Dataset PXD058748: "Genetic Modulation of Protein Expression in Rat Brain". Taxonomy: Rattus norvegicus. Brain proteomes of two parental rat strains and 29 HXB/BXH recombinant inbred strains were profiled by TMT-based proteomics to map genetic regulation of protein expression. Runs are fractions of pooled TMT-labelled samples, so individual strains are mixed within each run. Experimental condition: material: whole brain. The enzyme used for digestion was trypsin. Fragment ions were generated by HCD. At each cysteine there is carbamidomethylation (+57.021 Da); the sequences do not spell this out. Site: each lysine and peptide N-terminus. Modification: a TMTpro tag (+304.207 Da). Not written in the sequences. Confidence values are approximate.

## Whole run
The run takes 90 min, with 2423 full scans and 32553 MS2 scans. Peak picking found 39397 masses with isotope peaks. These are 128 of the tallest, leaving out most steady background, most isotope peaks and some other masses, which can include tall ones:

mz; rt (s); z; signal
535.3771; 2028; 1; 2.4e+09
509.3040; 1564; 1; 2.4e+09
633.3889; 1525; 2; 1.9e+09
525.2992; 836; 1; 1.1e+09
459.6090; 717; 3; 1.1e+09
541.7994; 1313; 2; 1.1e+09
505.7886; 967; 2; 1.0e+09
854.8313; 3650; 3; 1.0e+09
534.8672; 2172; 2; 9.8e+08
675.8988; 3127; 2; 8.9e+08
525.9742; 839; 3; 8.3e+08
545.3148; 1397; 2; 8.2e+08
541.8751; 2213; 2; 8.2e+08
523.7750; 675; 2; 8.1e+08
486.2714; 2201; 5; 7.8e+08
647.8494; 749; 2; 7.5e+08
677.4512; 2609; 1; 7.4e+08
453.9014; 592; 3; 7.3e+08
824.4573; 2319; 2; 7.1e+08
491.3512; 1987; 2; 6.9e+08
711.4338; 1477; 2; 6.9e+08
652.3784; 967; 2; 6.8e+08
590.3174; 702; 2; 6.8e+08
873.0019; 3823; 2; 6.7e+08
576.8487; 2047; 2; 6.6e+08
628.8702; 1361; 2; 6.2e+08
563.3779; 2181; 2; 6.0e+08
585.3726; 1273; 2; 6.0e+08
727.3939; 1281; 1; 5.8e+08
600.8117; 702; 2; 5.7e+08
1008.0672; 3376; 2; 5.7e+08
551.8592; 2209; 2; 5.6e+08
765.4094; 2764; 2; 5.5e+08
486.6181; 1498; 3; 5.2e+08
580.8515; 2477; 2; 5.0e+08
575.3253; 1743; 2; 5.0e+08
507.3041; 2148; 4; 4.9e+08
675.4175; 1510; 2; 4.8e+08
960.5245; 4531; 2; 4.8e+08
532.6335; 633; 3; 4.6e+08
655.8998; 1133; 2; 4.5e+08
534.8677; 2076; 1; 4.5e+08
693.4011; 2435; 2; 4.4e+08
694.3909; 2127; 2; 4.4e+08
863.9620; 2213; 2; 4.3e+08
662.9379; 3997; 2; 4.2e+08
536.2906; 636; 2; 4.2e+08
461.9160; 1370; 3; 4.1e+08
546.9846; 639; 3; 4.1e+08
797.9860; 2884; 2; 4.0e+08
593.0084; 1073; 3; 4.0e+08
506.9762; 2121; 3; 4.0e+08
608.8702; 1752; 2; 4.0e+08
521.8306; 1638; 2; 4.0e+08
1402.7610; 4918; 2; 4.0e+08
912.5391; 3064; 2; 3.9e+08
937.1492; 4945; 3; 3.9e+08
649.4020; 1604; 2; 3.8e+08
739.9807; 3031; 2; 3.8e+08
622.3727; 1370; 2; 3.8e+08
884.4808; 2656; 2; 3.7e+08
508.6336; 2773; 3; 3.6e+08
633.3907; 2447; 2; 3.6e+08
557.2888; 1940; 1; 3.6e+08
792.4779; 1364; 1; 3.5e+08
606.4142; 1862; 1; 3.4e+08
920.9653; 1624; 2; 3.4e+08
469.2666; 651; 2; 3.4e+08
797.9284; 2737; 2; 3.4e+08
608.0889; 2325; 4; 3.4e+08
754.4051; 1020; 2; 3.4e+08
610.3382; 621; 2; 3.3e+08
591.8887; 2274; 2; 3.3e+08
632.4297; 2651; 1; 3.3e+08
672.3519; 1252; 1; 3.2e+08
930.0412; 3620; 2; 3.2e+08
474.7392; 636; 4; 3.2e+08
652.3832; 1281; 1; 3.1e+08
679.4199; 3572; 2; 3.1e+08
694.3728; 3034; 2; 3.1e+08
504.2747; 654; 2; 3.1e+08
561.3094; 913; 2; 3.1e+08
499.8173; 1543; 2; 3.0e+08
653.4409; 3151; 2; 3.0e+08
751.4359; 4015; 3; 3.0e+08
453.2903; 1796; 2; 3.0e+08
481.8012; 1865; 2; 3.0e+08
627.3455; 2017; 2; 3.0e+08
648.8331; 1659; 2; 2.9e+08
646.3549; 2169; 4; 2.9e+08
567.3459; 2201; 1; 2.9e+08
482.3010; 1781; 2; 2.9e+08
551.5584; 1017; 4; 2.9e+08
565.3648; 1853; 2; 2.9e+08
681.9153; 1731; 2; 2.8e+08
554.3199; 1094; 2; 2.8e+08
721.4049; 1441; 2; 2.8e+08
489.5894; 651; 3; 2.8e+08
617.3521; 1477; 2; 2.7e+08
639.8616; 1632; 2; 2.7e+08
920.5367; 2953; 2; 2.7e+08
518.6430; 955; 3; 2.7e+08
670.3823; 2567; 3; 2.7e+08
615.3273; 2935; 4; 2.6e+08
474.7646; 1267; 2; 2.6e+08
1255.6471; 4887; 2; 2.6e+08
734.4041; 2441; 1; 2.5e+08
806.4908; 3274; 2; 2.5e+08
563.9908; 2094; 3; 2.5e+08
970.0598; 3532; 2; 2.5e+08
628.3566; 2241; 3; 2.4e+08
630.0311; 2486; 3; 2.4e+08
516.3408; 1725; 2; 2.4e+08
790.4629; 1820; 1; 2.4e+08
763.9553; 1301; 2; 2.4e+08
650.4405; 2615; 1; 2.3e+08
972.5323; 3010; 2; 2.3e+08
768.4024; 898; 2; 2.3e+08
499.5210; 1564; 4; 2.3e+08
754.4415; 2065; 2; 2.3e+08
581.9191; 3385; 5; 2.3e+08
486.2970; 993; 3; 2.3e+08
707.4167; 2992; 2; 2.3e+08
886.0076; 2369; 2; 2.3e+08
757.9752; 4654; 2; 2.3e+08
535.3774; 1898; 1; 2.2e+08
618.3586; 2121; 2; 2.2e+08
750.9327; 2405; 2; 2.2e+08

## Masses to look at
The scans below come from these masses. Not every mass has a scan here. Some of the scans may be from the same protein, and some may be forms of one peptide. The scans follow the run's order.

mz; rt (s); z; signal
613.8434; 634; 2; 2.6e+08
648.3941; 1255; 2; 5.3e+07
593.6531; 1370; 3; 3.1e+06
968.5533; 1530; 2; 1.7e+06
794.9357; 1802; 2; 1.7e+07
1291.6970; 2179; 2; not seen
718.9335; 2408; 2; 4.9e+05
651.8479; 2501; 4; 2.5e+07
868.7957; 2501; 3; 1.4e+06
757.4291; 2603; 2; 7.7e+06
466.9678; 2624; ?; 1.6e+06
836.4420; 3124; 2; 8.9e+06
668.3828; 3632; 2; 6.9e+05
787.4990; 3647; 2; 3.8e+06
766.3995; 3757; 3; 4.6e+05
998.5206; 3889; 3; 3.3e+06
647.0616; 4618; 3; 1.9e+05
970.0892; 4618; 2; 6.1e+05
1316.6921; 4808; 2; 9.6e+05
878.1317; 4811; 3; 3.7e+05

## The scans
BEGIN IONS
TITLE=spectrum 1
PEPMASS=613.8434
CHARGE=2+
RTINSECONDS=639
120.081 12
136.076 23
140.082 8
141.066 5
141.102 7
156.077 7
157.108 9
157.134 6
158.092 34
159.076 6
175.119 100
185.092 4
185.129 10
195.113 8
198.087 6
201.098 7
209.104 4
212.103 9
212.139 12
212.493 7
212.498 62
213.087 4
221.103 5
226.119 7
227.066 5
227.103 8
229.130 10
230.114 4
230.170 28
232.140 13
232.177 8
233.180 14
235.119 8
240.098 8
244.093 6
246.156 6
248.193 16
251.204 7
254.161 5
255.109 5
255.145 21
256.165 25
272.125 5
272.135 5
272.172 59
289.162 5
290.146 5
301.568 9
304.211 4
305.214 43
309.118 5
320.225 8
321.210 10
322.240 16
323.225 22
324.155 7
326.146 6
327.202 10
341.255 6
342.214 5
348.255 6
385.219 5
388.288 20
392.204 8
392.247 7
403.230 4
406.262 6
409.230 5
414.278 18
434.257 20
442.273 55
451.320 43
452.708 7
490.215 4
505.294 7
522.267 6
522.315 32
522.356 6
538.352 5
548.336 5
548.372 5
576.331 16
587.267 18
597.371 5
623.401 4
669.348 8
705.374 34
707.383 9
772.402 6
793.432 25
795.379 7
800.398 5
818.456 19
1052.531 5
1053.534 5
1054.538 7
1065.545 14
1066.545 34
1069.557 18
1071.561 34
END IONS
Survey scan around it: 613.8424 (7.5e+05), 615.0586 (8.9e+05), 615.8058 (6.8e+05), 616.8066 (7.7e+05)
Fragment annotation:
175.119: y1 +R
272.172: y2 +P
409.230: y3 +H
522.315: y4 +L
793.432: y7 +AAE
434.257: b1 +E
505.294: b2 +A
576.331: b3 +A
705.374: b4 +E
818.456: b5 +L
157.108: y1-H2O
158.092: y1-NH3
254.161: y2-H2O
255.145: y2-NH3
392.204: y3-NH3
406.262: a1
548.336: a3
272.125: internal AAE
305.214: tag ion
Shortlist: {"EAAELHPR": 0.99}
From: PHD finger protein 3 (Phf3, D3ZKI5)

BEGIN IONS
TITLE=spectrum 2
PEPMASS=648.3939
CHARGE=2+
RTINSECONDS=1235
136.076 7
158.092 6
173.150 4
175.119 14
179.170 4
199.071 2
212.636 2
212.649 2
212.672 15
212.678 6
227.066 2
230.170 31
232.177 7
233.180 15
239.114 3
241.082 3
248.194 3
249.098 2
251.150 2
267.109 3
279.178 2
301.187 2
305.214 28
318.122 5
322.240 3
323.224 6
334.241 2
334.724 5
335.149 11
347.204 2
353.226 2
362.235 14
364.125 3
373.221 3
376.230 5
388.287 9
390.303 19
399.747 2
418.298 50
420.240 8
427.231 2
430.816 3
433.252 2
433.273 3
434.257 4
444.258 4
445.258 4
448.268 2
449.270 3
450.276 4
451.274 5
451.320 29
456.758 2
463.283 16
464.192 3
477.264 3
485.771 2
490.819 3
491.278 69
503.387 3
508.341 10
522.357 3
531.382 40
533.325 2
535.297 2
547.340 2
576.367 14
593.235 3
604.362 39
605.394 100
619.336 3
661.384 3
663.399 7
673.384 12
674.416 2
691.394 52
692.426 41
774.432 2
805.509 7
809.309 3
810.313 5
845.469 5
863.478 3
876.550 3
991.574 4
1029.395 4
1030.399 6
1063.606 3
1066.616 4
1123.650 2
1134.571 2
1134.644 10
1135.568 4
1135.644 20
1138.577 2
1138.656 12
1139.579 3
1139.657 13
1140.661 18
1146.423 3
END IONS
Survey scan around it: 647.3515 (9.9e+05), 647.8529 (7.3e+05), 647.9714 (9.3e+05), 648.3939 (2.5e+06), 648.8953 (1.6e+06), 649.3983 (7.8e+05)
Fragment annotation:
451.320: y1 +K
508.341: y2 +G
605.394: y3 +P
692.426: y4 +S
805.509: y5 +I
362.235: b1 +G
491.278: b2 +E
604.362: b3 +I
691.394: b4 +S
845.469: b6 +PG
674.416: y4-H2O
673.384: b4-H2O
334.241: a1
463.283: a2
576.367: a3
663.399: a4
305.214: tag ion
Shortlist: {"GEISPGK": 0.90}
From: Sodium/hydrogen exchanger (Slc9a7, A0ABK0LXD6)
Further peaks fit a co-eluting peptide: IIHEDGYSEEECR (3+, m/z 647.64): y1 175.119, y2 335.149, y3 464.192, b2 531.382, y4 593.235, y6 809.309, y8 1029.395

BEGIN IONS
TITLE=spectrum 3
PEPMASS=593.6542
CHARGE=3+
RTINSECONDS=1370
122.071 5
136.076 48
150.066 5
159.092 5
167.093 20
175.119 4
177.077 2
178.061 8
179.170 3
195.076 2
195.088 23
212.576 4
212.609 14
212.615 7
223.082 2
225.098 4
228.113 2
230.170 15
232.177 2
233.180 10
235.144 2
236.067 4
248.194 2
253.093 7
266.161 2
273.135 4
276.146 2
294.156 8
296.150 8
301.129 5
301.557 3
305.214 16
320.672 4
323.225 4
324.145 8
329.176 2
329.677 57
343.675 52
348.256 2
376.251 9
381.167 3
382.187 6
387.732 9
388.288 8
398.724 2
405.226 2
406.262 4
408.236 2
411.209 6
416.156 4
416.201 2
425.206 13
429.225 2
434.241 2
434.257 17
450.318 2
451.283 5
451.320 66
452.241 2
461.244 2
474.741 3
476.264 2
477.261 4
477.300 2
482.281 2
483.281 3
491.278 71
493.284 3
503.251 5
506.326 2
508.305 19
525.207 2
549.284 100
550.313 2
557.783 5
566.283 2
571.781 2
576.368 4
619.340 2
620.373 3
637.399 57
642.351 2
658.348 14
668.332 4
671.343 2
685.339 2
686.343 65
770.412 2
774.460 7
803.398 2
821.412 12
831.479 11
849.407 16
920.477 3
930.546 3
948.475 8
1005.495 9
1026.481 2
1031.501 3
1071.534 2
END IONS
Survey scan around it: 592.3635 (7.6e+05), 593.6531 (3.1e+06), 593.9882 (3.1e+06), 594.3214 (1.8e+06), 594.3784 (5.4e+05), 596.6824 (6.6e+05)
Fragment annotation:
451.320: y1 +K
637.399: y2 +W
774.460: y3 +H
387.732: y3^2
831.479: y4 +G
930.546: y5 +V
434.257: b1 +E
549.284: b2 +D
686.343: b3 +H
343.675: b3^2
849.407: b4 +Y
425.206: b4^2
948.475: b5 +V
474.741: b5^2
1005.495: b6 +G
503.251: b6^2
571.781: b7^2 +H
620.373: y2-NH3
668.332: b3-H2O
416.201: b4-H2O^2
406.262: a1
658.348: a3
821.412: a4
920.477: a5
167.093: internal GH-CO
195.088: internal GH
225.098: internal DH-CO
253.093: internal DH
273.135: internal HY-CO
294.156: internal VGH
296.150: internal HW-CO
301.129: internal HY
324.145: internal HW
381.167: internal GHW
416.156: internal DHY
136.076: Imm-Y
159.092: Imm-W
305.214: tag ion
Shortlist: {"EDHYVGHWK": 0.99}
From: Alsin (Als2, P0C5Y8)

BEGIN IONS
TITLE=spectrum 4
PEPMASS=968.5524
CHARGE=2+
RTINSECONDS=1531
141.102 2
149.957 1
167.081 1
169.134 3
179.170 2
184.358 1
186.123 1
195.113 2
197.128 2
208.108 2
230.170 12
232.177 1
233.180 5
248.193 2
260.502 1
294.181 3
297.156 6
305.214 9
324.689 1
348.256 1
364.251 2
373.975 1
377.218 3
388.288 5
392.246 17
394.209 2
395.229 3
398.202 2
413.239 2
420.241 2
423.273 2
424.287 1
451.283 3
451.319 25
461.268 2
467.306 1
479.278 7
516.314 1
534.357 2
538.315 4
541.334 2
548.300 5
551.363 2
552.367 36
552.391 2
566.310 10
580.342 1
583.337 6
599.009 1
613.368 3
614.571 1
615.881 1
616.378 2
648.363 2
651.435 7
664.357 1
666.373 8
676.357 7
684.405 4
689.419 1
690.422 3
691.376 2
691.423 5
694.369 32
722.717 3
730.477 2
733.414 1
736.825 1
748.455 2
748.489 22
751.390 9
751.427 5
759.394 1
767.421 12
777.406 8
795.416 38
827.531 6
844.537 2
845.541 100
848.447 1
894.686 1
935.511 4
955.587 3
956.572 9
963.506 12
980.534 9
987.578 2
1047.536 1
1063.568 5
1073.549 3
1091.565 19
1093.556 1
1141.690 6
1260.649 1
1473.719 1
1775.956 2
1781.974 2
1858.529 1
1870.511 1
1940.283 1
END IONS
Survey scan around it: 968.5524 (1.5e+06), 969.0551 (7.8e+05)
Fragment annotation:
451.319: y1 +K
552.367: y2 +T
651.435: y3 +V
748.489: y4 +P
845.541: y5 +P
1141.690: y8 +PAQ
392.246: b1 +S
479.278: b2 +S
566.310: b3 +S
694.369: b4 +Q
795.416: b5 +T
963.506: b7 +PA
1091.565: b8 +Q
534.357: y2-H2O
730.477: y4-H2O
827.531: y5-H2O
955.587: y6-H2O
956.572: y6-NH3
461.268: b2-H2O
548.300: b3-H2O
676.357: b4-H2O
777.406: b5-H2O
1073.549: b8-H2O
364.251: a1
451.283: a2
538.315: a3
666.373: a4
767.421: a5
935.511: a7
1063.568: a8
169.134: internal PV-CO
195.113: internal PP
197.128: internal PV
294.181: internal PPV
297.156: internal PAQ
394.209: internal PAQP
395.229: internal PPVT
398.202: internal QTPA
305.214: tag ion
Shortlist: {"SSSQTPAQPPVTK": 0.99}
From: Proline-rich coiled-coil 2C (Prrc2c, A0ABK0LXS5)

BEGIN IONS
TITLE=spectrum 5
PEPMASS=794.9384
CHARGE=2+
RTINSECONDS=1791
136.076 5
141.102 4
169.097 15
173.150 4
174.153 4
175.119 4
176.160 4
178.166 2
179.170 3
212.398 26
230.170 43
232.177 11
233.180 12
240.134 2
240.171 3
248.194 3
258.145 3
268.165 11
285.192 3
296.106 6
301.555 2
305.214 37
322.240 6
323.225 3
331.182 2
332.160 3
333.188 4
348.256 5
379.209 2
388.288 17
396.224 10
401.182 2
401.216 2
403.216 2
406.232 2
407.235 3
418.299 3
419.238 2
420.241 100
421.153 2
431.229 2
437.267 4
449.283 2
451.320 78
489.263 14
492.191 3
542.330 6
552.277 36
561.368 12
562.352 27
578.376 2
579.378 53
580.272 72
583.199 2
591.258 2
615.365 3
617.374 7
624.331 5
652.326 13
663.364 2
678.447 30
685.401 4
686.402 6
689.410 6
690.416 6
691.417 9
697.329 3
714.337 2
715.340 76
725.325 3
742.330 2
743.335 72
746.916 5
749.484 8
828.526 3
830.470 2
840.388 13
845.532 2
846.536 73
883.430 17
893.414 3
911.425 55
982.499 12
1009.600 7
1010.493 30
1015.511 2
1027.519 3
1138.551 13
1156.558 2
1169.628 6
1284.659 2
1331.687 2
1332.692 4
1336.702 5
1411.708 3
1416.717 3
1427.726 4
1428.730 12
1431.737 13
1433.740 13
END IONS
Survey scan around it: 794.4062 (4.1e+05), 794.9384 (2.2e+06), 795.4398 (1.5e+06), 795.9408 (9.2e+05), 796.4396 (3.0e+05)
Fragment annotation:
451.320: y1 +K
579.378: y2 +Q
678.447: y3 +V
749.484: y4 +A
846.536: y5 +P
1009.600: y6 +Y
1169.628: y7 +C
420.241: b1 +D
580.272: b2 +C
743.335: b3 +Y
840.388: b4 +P
911.425: b5 +A
1010.493: b6 +V
1138.551: b7 +Q
561.368: y2-H2O
562.352: y2-NH3
725.325: b3-H2O
893.414: b5-H2O
552.277: a2
715.340: a3
883.430: a5
982.499: a6
141.102: internal PA-CO
169.097: internal PA
268.165: internal PAV
332.160: internal YPA
396.224: internal PAVQ
421.153: internal CYP
431.229: internal YPAV
492.191: internal CYPA
136.076: Imm-Y
305.214: tag ion
Shortlist: {"DCYPAVQK": 0.99}
From: Importin subunit beta-1 (Kpnb1, P52296)

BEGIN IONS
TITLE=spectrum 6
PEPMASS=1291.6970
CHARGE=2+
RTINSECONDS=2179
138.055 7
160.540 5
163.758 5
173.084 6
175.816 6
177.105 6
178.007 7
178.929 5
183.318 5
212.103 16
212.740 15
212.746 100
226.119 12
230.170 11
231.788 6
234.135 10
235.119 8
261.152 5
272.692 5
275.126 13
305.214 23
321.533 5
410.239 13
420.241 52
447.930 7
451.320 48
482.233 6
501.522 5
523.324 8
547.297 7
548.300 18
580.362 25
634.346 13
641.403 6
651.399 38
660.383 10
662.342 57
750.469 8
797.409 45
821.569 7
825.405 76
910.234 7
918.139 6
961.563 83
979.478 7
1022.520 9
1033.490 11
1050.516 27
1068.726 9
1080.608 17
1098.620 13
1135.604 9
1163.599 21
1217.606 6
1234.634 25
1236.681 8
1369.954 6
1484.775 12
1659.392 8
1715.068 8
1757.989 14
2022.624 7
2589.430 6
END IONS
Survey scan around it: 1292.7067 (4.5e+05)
Fragment annotation:
451.320: y1 +K
580.362: y2 +E
651.399: y3 +A
750.469: y4 +V
961.563: y6 +PN
1098.620: y7 +H
1757.989: y14
420.241: b1 +D
548.300: b2 +Q
662.342: b3 +N
825.405: b4 +Y
979.478: b6 +PG
1050.516: b7 +A
1163.599: b8 +I
1234.634: b9 +A
1484.775: b11 +IH
1080.608: y7-H2O
1033.490: b7-NH3
1217.606: b9-NH3
634.346: a3
797.409: a4
1022.520: a7
1135.604: a8
212.103: internal PN
226.119: internal PGA
235.119: internal HP
275.126: internal HH
410.239: internal PGAIA
523.324: internal PGAIAI
305.214: tag ion
Shortlist: {"DQNYPGAIAIHHPNVAEK": 0.99}
From: Protease 1 (P15636, Achromobacter lyticus), a common contaminant

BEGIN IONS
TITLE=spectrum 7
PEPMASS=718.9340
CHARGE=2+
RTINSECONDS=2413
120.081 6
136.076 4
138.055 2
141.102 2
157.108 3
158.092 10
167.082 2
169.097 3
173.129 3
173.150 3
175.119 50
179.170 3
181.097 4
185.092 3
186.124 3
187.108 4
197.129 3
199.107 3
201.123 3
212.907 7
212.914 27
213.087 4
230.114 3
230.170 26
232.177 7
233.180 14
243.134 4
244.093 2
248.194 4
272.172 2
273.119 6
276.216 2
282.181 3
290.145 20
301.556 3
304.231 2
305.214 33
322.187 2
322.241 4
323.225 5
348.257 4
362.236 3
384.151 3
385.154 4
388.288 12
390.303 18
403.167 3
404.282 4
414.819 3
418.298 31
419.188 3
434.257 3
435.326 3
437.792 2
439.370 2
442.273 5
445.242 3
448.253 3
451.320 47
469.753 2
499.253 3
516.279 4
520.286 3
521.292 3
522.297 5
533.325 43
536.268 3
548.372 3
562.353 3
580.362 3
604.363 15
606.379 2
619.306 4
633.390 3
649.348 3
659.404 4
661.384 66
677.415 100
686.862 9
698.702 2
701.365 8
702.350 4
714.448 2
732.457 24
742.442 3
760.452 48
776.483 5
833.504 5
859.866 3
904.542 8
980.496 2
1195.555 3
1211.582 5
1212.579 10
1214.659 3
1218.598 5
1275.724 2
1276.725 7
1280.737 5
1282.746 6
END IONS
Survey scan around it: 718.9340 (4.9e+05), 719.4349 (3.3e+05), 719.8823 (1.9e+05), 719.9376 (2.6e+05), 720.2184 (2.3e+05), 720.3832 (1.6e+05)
Fragment annotation:
451.320: y1 +K
580.362: y2 +E
677.415: y3 +P
776.483: y4 +V
833.504: y5 +G
904.542: y6 +A
418.298: b1 +L
533.325: b2 +D
604.363: b3 +A
661.384: b4 +G
760.452: b5 +V
562.353: y2-H2O
659.404: y3-H2O
742.442: b5-H2O
390.303: a1
633.390: a4
732.457: a5
197.129: internal VP
244.093: internal DAG
305.214: tag ion
Shortlist: {"LDAGVPEK": 0.99}
From: PAN2-PAN3 deadenylation complex subunit PAN3 (Pan3, A0ABK0L940)

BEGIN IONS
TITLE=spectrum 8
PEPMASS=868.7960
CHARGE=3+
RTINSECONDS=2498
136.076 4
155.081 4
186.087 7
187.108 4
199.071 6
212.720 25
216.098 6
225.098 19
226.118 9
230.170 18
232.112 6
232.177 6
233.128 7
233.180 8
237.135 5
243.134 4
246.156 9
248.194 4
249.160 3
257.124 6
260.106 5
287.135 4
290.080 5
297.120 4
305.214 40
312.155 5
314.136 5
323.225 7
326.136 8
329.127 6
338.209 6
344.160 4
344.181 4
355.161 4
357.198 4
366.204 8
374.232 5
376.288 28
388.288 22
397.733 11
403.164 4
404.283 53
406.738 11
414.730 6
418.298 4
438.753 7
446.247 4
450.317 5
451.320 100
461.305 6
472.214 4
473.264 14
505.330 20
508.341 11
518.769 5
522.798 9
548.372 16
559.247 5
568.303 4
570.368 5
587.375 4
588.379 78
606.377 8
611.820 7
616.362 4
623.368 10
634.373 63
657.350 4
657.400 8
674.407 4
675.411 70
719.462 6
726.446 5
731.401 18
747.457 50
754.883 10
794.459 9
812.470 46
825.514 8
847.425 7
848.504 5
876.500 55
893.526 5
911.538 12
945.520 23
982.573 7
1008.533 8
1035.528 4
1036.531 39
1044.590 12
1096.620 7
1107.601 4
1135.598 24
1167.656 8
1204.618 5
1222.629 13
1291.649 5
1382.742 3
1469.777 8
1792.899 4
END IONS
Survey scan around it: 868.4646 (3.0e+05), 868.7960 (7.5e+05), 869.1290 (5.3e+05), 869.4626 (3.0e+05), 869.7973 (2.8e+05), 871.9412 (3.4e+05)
Fragment annotation:
451.320: y1 +K
588.379: y2 +H
675.411: y3 +S
338.209: y3^2
812.470: y4 +H
406.738: y4^2
911.538: y5 +V
982.573: y6 +A
1096.620: y7 +N
1167.656: y8 +A
1382.742: y10 +SQ
1469.777: y11 +S
404.283: b1 +V
505.330: b2 +T
634.373: b3 +E
747.457: b4 +L
876.500: b5 +E
1036.531: b6 +C
1135.598: b7 +V
1222.629: b8 +S
1792.899: b14
570.368: y2-H2O
657.400: y3-H2O
794.459: y4-H2O
397.733: y4-H2O^2
893.526: y5-H2O
616.362: b3-H2O
1204.618: b8-H2O
1291.649: b9-H2O
376.288: a1
606.377: a3
719.462: a4
848.504: a5
1008.533: a6
1107.601: a7
186.087: internal AN
187.108: internal VS
216.098: internal SQ
225.098: internal HS
232.112: internal CV-CO
237.135: internal VH
243.134: internal EL
257.124: internal ANA
260.106: internal CV
287.135: internal SQA
290.080: internal EC
344.181: internal TEL
403.164: internal LEC
305.214: tag ion
Shortlist: {"VTELECVSSQANAVHSHK": 0.99}
From: Homer protein homolog 1 (Homer1, Q9Z214)

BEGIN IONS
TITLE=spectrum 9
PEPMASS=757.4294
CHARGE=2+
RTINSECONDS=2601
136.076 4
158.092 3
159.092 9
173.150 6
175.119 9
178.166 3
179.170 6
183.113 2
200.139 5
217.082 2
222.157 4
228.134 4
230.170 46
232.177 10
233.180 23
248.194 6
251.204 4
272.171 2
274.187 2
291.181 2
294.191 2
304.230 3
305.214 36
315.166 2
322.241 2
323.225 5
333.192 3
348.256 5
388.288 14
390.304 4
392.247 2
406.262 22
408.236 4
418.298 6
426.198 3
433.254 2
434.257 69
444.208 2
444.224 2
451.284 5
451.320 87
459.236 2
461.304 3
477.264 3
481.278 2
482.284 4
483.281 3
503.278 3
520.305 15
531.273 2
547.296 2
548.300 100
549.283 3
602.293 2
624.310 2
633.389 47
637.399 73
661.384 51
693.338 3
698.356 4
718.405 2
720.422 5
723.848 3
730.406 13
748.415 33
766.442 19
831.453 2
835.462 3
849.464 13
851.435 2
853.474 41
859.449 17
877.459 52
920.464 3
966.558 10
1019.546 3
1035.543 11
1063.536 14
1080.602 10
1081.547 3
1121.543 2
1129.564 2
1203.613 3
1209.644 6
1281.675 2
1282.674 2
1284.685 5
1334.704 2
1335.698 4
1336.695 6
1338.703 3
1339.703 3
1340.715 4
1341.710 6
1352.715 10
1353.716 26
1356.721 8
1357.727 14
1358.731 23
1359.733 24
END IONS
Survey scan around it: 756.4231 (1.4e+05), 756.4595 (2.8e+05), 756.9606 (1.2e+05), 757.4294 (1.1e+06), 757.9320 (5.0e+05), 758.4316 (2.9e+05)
Fragment annotation:
451.320: y1 +K
637.399: y2 +W
766.442: y3 +E
853.474: y4 +S
966.558: y5 +I
1080.602: y6 +N
434.257: b1 +E
548.300: b2 +N
661.384: b3 +I
748.415: b4 +S
877.459: b5 +E
1063.536: b6 +W
835.462: y4-H2O
531.273: b2-NH3
730.406: b4-H2O
859.449: b5-H2O
406.262: a1
520.305: a2
633.389: a3
720.422: a4
849.464: a5
1035.543: a6
200.139: internal NI-CO
217.082: internal SE
228.134: internal NI
315.166: internal NIS
444.208: internal NISE
159.092: Imm-W
305.214: tag ion
Shortlist: {"ENISEWK": 0.98}
From: Ribose-phosphate pyrophosphokinase 1 (Prps1l3, A0A0G2JSV3)

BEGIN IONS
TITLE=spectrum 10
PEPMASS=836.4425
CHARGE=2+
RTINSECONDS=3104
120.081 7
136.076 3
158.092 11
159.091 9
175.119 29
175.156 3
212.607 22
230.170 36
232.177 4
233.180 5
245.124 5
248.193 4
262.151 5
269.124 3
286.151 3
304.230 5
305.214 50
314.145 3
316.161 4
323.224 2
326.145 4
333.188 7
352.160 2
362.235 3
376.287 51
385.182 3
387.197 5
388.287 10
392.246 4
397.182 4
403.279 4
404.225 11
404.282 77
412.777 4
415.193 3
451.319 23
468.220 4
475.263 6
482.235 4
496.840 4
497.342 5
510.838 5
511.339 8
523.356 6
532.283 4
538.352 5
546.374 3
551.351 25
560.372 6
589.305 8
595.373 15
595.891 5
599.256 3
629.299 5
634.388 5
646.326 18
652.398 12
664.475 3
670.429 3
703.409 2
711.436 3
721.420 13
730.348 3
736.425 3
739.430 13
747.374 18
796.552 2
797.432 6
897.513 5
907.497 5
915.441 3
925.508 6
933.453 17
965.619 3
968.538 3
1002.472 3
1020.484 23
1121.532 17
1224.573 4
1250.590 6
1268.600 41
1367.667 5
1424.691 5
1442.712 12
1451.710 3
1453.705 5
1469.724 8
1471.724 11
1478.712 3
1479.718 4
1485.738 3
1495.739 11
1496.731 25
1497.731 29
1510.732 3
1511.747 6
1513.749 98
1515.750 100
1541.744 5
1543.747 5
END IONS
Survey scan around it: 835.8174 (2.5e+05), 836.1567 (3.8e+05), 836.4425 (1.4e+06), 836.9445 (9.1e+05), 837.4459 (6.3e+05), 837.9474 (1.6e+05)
Fragment annotation:
175.119: y1 +R
262.151: y2 +S
333.188: y3 +A
404.225: y4 +A
475.263: y5 +A
532.283: y6 +G
589.305: y7 +G
646.326: y8 +G
747.374: y9 +T
933.453: y10 +W
1020.484: y11 +S
1121.532: y12 +T
1268.600: y13 +F
404.282: b1 +V
551.351: b2 +F
652.398: b3 +T
739.430: b4 +S
925.508: b5 +W
158.092: y1-NH3
245.124: y2-NH3
316.161: y3-NH3
387.197: y4-NH3
286.151: y7-H2O^2
629.299: y8-NH3
730.348: y9-NH3
915.441: y10-H2O
1002.472: y11-H2O
1250.590: y13-H2O
634.388: b3-H2O
721.420: b4-H2O
907.497: b5-H2O
376.287: a1
523.356: a2
711.436: a4
897.513: a5
120.081: Imm-F
159.091: Imm-W
305.214: tag ion
Shortlist: {"VFTSWTGGGAAASR": 0.99}
From: Protease 1 (P15636, Achromobacter lyticus), a common contaminant

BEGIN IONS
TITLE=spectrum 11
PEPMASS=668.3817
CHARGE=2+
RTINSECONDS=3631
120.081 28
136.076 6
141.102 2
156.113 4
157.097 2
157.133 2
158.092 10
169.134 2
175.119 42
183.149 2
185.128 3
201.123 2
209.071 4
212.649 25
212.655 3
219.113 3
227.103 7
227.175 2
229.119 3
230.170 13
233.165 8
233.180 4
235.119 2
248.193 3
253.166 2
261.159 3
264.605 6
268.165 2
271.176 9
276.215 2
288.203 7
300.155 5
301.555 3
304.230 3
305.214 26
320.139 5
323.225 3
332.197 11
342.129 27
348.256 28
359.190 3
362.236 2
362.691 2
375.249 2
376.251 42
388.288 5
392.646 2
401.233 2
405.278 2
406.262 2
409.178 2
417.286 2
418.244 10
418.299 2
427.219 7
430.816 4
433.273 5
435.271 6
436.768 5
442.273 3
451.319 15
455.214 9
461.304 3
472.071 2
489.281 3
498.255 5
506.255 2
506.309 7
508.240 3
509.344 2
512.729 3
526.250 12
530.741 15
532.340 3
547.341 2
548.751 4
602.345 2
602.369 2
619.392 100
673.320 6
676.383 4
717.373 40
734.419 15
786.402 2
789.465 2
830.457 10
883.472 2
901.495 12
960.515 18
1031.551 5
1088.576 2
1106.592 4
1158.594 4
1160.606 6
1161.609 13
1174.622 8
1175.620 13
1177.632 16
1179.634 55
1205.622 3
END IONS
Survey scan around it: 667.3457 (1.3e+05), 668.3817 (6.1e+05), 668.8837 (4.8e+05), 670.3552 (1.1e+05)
Fragment annotation:
175.119: y1 +R
288.203: y2 +L
435.271: y3 +F
506.309: y4 +A
619.392: y5 +L
734.419: y6 +D
960.515: y8 +PE
376.251: b1 +A
602.345: b3 +PE
717.373: b4 +D
830.457: b5 +L
901.495: b6 +A
158.092: y1-NH3
271.176: y2-NH3
418.244: y3-NH3
489.281: y4-NH3
602.369: y5-NH3
348.256: a1
157.133: internal LA-CO
185.128: internal LA
201.123: internal DL-CO
219.113: internal AF
227.103: internal PE
229.119: internal DL
233.165: internal FL-CO
261.159: internal FL
300.155: internal DLA
332.197: internal LAF
342.129: internal PED
455.214: internal PEDL
526.250: internal PEDLA
673.320: internal PEDLAF
120.081: Imm-F
305.214: tag ion
Shortlist: {"APEDLAFLR": 0.99}
From: Mannosyl-oligosaccharide glucosidase (Mogs, O88941)

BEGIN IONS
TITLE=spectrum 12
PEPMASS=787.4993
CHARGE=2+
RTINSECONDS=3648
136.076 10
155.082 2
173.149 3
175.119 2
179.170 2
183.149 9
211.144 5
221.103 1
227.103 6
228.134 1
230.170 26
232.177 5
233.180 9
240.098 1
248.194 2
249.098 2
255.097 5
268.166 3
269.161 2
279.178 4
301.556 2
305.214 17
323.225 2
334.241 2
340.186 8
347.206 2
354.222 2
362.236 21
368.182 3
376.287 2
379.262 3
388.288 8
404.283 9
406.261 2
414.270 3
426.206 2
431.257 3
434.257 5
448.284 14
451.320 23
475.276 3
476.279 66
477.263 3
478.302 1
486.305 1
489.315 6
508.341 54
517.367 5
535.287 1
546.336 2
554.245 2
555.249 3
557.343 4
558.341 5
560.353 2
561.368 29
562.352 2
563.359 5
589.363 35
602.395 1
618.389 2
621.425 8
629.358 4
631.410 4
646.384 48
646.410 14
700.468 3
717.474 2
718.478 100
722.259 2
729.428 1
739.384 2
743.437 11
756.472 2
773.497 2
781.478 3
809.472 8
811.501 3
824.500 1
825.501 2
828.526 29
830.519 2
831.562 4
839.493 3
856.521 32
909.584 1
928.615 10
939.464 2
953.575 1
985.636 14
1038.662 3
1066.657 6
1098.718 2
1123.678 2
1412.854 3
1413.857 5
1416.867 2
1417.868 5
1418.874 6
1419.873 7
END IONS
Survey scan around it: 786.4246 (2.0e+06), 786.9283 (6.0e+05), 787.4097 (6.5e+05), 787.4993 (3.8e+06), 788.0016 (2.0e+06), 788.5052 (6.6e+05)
Fragment annotation:
451.320: y1 +K
508.341: y2 +G
621.425: y3 +L
718.478: y4 +P
831.562: y5 +L
928.615: y6 +P
985.636: y7 +G
1098.718: y8 +L
362.236: b1 +G
476.279: b2 +N
589.363: b3 +L
646.384: b4 +G
743.437: b5 +P
856.521: b6 +L
953.575: b7 +P
1066.657: b8 +L
1123.678: b9 +G
700.468: y4-H2O
629.358: b4-NH3
839.493: b6-NH3
334.241: a1
448.284: a2
561.368: a3
618.389: a4
828.526: a6
1038.662: a8
155.082: internal GP
183.149: internal PL-CO
211.144: internal PL
228.134: internal NL
268.166: internal LGP
478.302: internal PLPLG
305.214: tag ion
Shortlist: {"GNLGPLPLGK": 0.99}
From: Triple functional domain protein (Trio, F1M0Z1)

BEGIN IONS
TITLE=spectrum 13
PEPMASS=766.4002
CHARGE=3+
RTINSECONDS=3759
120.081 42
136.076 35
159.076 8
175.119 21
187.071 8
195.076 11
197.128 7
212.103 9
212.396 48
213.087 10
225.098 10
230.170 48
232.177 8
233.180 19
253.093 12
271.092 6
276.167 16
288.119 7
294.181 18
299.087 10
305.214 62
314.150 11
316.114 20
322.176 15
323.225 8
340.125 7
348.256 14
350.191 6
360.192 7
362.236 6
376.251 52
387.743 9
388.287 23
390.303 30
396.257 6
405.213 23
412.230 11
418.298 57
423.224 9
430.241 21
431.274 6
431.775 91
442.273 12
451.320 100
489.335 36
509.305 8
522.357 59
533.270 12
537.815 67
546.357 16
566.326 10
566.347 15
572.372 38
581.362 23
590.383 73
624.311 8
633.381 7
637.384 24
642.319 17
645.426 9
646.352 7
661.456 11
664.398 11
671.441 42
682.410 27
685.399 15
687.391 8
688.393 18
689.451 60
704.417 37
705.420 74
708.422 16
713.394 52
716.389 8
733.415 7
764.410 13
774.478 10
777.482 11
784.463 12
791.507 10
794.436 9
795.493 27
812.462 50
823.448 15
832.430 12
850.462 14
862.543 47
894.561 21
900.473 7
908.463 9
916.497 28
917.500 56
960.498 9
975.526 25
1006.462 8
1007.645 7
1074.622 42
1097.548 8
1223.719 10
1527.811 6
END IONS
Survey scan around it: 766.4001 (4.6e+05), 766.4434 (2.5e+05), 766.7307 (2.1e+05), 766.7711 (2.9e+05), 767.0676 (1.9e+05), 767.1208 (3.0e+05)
Fragment annotation:
451.320: y1 +K
566.347: y2 +D
637.384: y3 +A
708.422: y4 +A
823.448: y5 +D
412.230: y5^2
960.498: y6 +H
362.236: b1 +G
509.305: b2 +F
566.326: b3 +G
713.394: b4 +F
812.462: b5 +V
975.526: b6 +Y
685.399: a4
784.463: a5
120.081: Imm-F
136.076: Imm-Y
305.214: tag ion
Shortlist: {"GFGFVYFQSHDAADK": 0.99}
From: Heterogeneous nuclear ribonucleoprotein A0 (Hnrnpa0, A0ABK0LU98)
Further peaks fit a co-eluting peptide: LYTLVLTDPDAPSRK (3+, m/z 766.45): b2 581.362, b3 682.410, y4 791.507, b4 795.493, y5 862.543, b5 894.561, b6 1007.645, y7 1074.622, b8 1223.719

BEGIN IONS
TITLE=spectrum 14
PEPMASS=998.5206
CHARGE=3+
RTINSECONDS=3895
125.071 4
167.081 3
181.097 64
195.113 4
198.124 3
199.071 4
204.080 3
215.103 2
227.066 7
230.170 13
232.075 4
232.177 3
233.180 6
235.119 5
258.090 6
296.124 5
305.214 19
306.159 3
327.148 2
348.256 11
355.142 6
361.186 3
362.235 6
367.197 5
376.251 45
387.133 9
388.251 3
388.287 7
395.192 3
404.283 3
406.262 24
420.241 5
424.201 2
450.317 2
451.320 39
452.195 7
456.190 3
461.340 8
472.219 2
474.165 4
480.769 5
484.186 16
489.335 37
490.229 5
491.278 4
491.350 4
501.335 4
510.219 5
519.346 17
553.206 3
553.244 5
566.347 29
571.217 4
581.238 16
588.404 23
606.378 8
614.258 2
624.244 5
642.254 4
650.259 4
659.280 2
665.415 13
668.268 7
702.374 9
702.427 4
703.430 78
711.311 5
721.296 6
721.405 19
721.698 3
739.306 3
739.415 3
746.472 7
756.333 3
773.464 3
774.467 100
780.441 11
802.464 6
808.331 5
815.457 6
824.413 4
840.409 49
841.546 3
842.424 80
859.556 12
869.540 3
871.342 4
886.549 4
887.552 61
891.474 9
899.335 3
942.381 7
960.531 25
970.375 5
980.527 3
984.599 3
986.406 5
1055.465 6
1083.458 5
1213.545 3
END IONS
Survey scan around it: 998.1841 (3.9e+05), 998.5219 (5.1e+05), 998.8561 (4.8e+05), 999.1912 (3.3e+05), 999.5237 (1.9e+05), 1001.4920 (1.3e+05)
Fragment annotation:
451.320: y1 +K
566.347: y2 +D
665.415: y3 +V
780.441: y4 +D
376.251: b1 +A
489.335: b2 +I
588.404: b3 +V
703.430: b4 +D
774.467: b5 +A
887.552: b6 +L
984.599: b7 +P
960.531: y6-CH4SO
869.540: b6-H2O
348.256: a1
461.340: a2
746.472: a5
859.556: a6
195.113: internal PP
204.080: internal AC-CO
215.103: internal VD
232.075: internal AC
258.090: internal PC
355.142: internal PPC
387.133: internal PCE
452.195: internal PPPC
474.165: internal PCES
484.186: internal PPCE
571.217: internal PPCES
581.238: internal PPPCE
642.254: internal PPCESA
668.268: internal PPPCES
305.214: tag ion
Shortlist: {"AIVDALPPPCESACALPM(ox)DVDK": 0.90}
From: inorganic diphosphatase (Ppa1, Q499R7)

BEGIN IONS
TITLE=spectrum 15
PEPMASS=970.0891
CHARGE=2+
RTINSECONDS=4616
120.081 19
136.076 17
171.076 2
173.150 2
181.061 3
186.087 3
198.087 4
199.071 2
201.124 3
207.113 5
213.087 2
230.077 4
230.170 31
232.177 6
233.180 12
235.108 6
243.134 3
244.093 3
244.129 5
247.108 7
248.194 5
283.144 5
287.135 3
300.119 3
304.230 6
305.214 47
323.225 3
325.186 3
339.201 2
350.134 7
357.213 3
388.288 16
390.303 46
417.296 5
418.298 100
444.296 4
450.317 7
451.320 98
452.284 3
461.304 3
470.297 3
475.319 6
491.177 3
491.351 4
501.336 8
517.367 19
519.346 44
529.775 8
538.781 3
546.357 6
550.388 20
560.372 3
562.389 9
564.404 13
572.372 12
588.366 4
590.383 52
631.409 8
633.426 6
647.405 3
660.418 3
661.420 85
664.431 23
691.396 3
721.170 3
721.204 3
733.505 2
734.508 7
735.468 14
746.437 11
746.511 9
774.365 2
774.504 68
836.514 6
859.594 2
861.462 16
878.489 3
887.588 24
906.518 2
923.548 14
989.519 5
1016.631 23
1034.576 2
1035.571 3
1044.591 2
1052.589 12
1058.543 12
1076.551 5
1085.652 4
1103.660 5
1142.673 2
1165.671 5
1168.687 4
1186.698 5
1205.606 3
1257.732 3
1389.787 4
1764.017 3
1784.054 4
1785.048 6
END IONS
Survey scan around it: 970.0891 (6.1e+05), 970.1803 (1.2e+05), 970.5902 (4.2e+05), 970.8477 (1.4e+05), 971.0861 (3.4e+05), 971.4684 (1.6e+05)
Fragment annotation:
451.320: y1 +K
550.388: y2 +V
664.431: y3 +N
735.468: y4 +A
836.514: y5 +T
923.548: y6 +S
1052.589: y7 +E
1165.671: y8 +L
418.298: b1 +L
519.346: b2 +T
590.383: b3 +A
661.420: b4 +A
774.504: b5 +L
887.588: b6 +L
1016.631: b7 +E
1103.660: b8 +S
1389.787: b11 +TAN
647.405: y3-NH3
906.518: y6-NH3
1034.576: y7-H2O
1035.571: y7-NH3
501.336: b2-H2O
572.372: b3-H2O
1085.652: b8-H2O
1186.698: b9-H2O
1257.732: b10-H2O
390.303: a1
491.351: a2
562.389: a3
633.426: a4
746.511: a5
859.594: a6
186.087: internal AN
243.134: internal LE
244.129: internal TAA
287.135: internal TAN
357.213: internal TAAL
305.214: tag ion
Shortlist: {"LTAALLESTANVK": 0.99}
From: Homer protein homolog 1 (Homer1, Q9Z214)

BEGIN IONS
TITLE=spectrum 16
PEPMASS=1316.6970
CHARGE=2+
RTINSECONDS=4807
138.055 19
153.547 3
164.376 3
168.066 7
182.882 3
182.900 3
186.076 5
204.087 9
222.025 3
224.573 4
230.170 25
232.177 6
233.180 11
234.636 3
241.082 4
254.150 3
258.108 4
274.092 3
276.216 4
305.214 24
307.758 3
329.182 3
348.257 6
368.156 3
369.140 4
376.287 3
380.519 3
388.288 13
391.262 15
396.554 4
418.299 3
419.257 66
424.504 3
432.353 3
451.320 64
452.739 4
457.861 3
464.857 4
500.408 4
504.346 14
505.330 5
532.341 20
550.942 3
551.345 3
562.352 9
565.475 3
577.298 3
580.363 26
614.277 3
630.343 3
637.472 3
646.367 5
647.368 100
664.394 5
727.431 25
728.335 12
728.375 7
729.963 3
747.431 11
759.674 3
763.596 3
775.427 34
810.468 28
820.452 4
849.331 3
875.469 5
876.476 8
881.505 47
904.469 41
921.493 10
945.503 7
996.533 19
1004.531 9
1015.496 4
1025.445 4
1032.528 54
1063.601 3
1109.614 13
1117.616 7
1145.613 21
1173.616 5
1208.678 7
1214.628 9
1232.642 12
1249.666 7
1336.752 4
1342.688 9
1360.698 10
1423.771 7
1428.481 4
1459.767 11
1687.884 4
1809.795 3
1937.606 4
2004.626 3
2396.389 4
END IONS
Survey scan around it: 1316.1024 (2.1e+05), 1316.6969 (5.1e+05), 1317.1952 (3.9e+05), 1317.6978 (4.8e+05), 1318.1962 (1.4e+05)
Fragment annotation:
451.320: y1 +K
580.363: y2 +E
727.431: y3 +F
945.503: y5 +AM(ox)
1173.616: y7 +LD
419.257: b1 +N
532.341: b2 +L
647.368: b3 +D
775.427: b4 +Q
904.469: b5 +E
1032.528: b6 +Q
1145.613: b7 +L
1232.642: b8 +S
1360.698: b9 +Q
1459.767: b10 +V
1687.884: b12 +LD
562.352: y2-H2O
810.468: y4-CH4SO
881.505: y5-CH4SO
996.533: y6-CH4SO
1109.614: y7-CH4SO
1208.678: y8-CH4SO
1423.771: y10-CH4SO
630.343: b3-NH3
1015.496: b6-NH3
1214.628: b8-H2O
1342.688: b9-H2O
391.262: a1
504.346: a2
747.431: a4
876.476: a5
1004.531: a6
1117.616: a7
258.108: internal QE
329.182: internal QLS
305.214: tag ion
Shortlist: {"NLDQEQLSQVLDAM(ox)FEK": 0.99}
From: cAMP-dependent protein kinase type II-alpha regulatory subunit (Prkar2a, P12368)

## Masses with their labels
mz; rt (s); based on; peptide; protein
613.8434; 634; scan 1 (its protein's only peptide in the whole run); EAAELHPR; Phf3 (rests on one peptide)
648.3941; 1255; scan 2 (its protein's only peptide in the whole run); GEISPGK; Slc9a7 (rests on one peptide)
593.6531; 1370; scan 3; EDHYVGHWK; Als2
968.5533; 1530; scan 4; SSSQTPAQPPVTK; Prrc2c
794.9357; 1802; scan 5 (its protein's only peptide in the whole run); DCYPAVQK; Kpnb1 (rests on one peptide)
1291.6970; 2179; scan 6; DQNYPGAIAIHHPNVAEK; Protease 1 (P15636) of Achromobacter lyticus, a contaminant
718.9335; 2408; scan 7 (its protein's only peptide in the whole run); LDAGVPEK; Pan3 (rests on one peptide)
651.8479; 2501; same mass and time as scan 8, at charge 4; VTELECVSSQANAVHSHK; Homer1
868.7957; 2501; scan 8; VTELECVSSQANAVHSHK; Homer1
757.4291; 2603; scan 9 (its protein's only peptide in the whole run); ENISEWK; Prps1l3 (rests on one peptide)
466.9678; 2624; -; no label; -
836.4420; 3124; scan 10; VFTSWTGGGAAASR; Protease 1 (P15636) of Achromobacter lyticus, a contaminant
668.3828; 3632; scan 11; APEDLAFLR; Mogs
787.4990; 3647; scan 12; GNLGPLPLGK; Trio
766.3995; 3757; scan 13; GFGFVYFQSHDAADK; Hnrnpa0
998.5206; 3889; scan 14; AIVDALPPPCESACALPM(ox)DVDK; Ppa1
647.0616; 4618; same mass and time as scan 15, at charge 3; LTAALLESTANVK; Homer1
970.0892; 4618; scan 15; LTAALLESTANVK; Homer1
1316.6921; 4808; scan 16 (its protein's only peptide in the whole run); NLDQEQLSQVLDAM(ox)FEK; Prkar2a (rests on one peptide)
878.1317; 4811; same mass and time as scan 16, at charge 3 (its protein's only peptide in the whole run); NLDQEQLSQVLDAM(ox)FEK; Prkar2a (rests on one peptide)

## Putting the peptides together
- Scans 6 and 10: 2 peptides of Protease 1 (P15636, Achromobacter lyticus), a common contaminant. These scans cover residues 343-360 and 435-448 of its 653 residues.
- Scans 8 and 15: 2 peptides of Homer protein homolog 1 (Homer1, Q9Z214). These scans cover residues 209-221 and 241-258 of its 366 residues.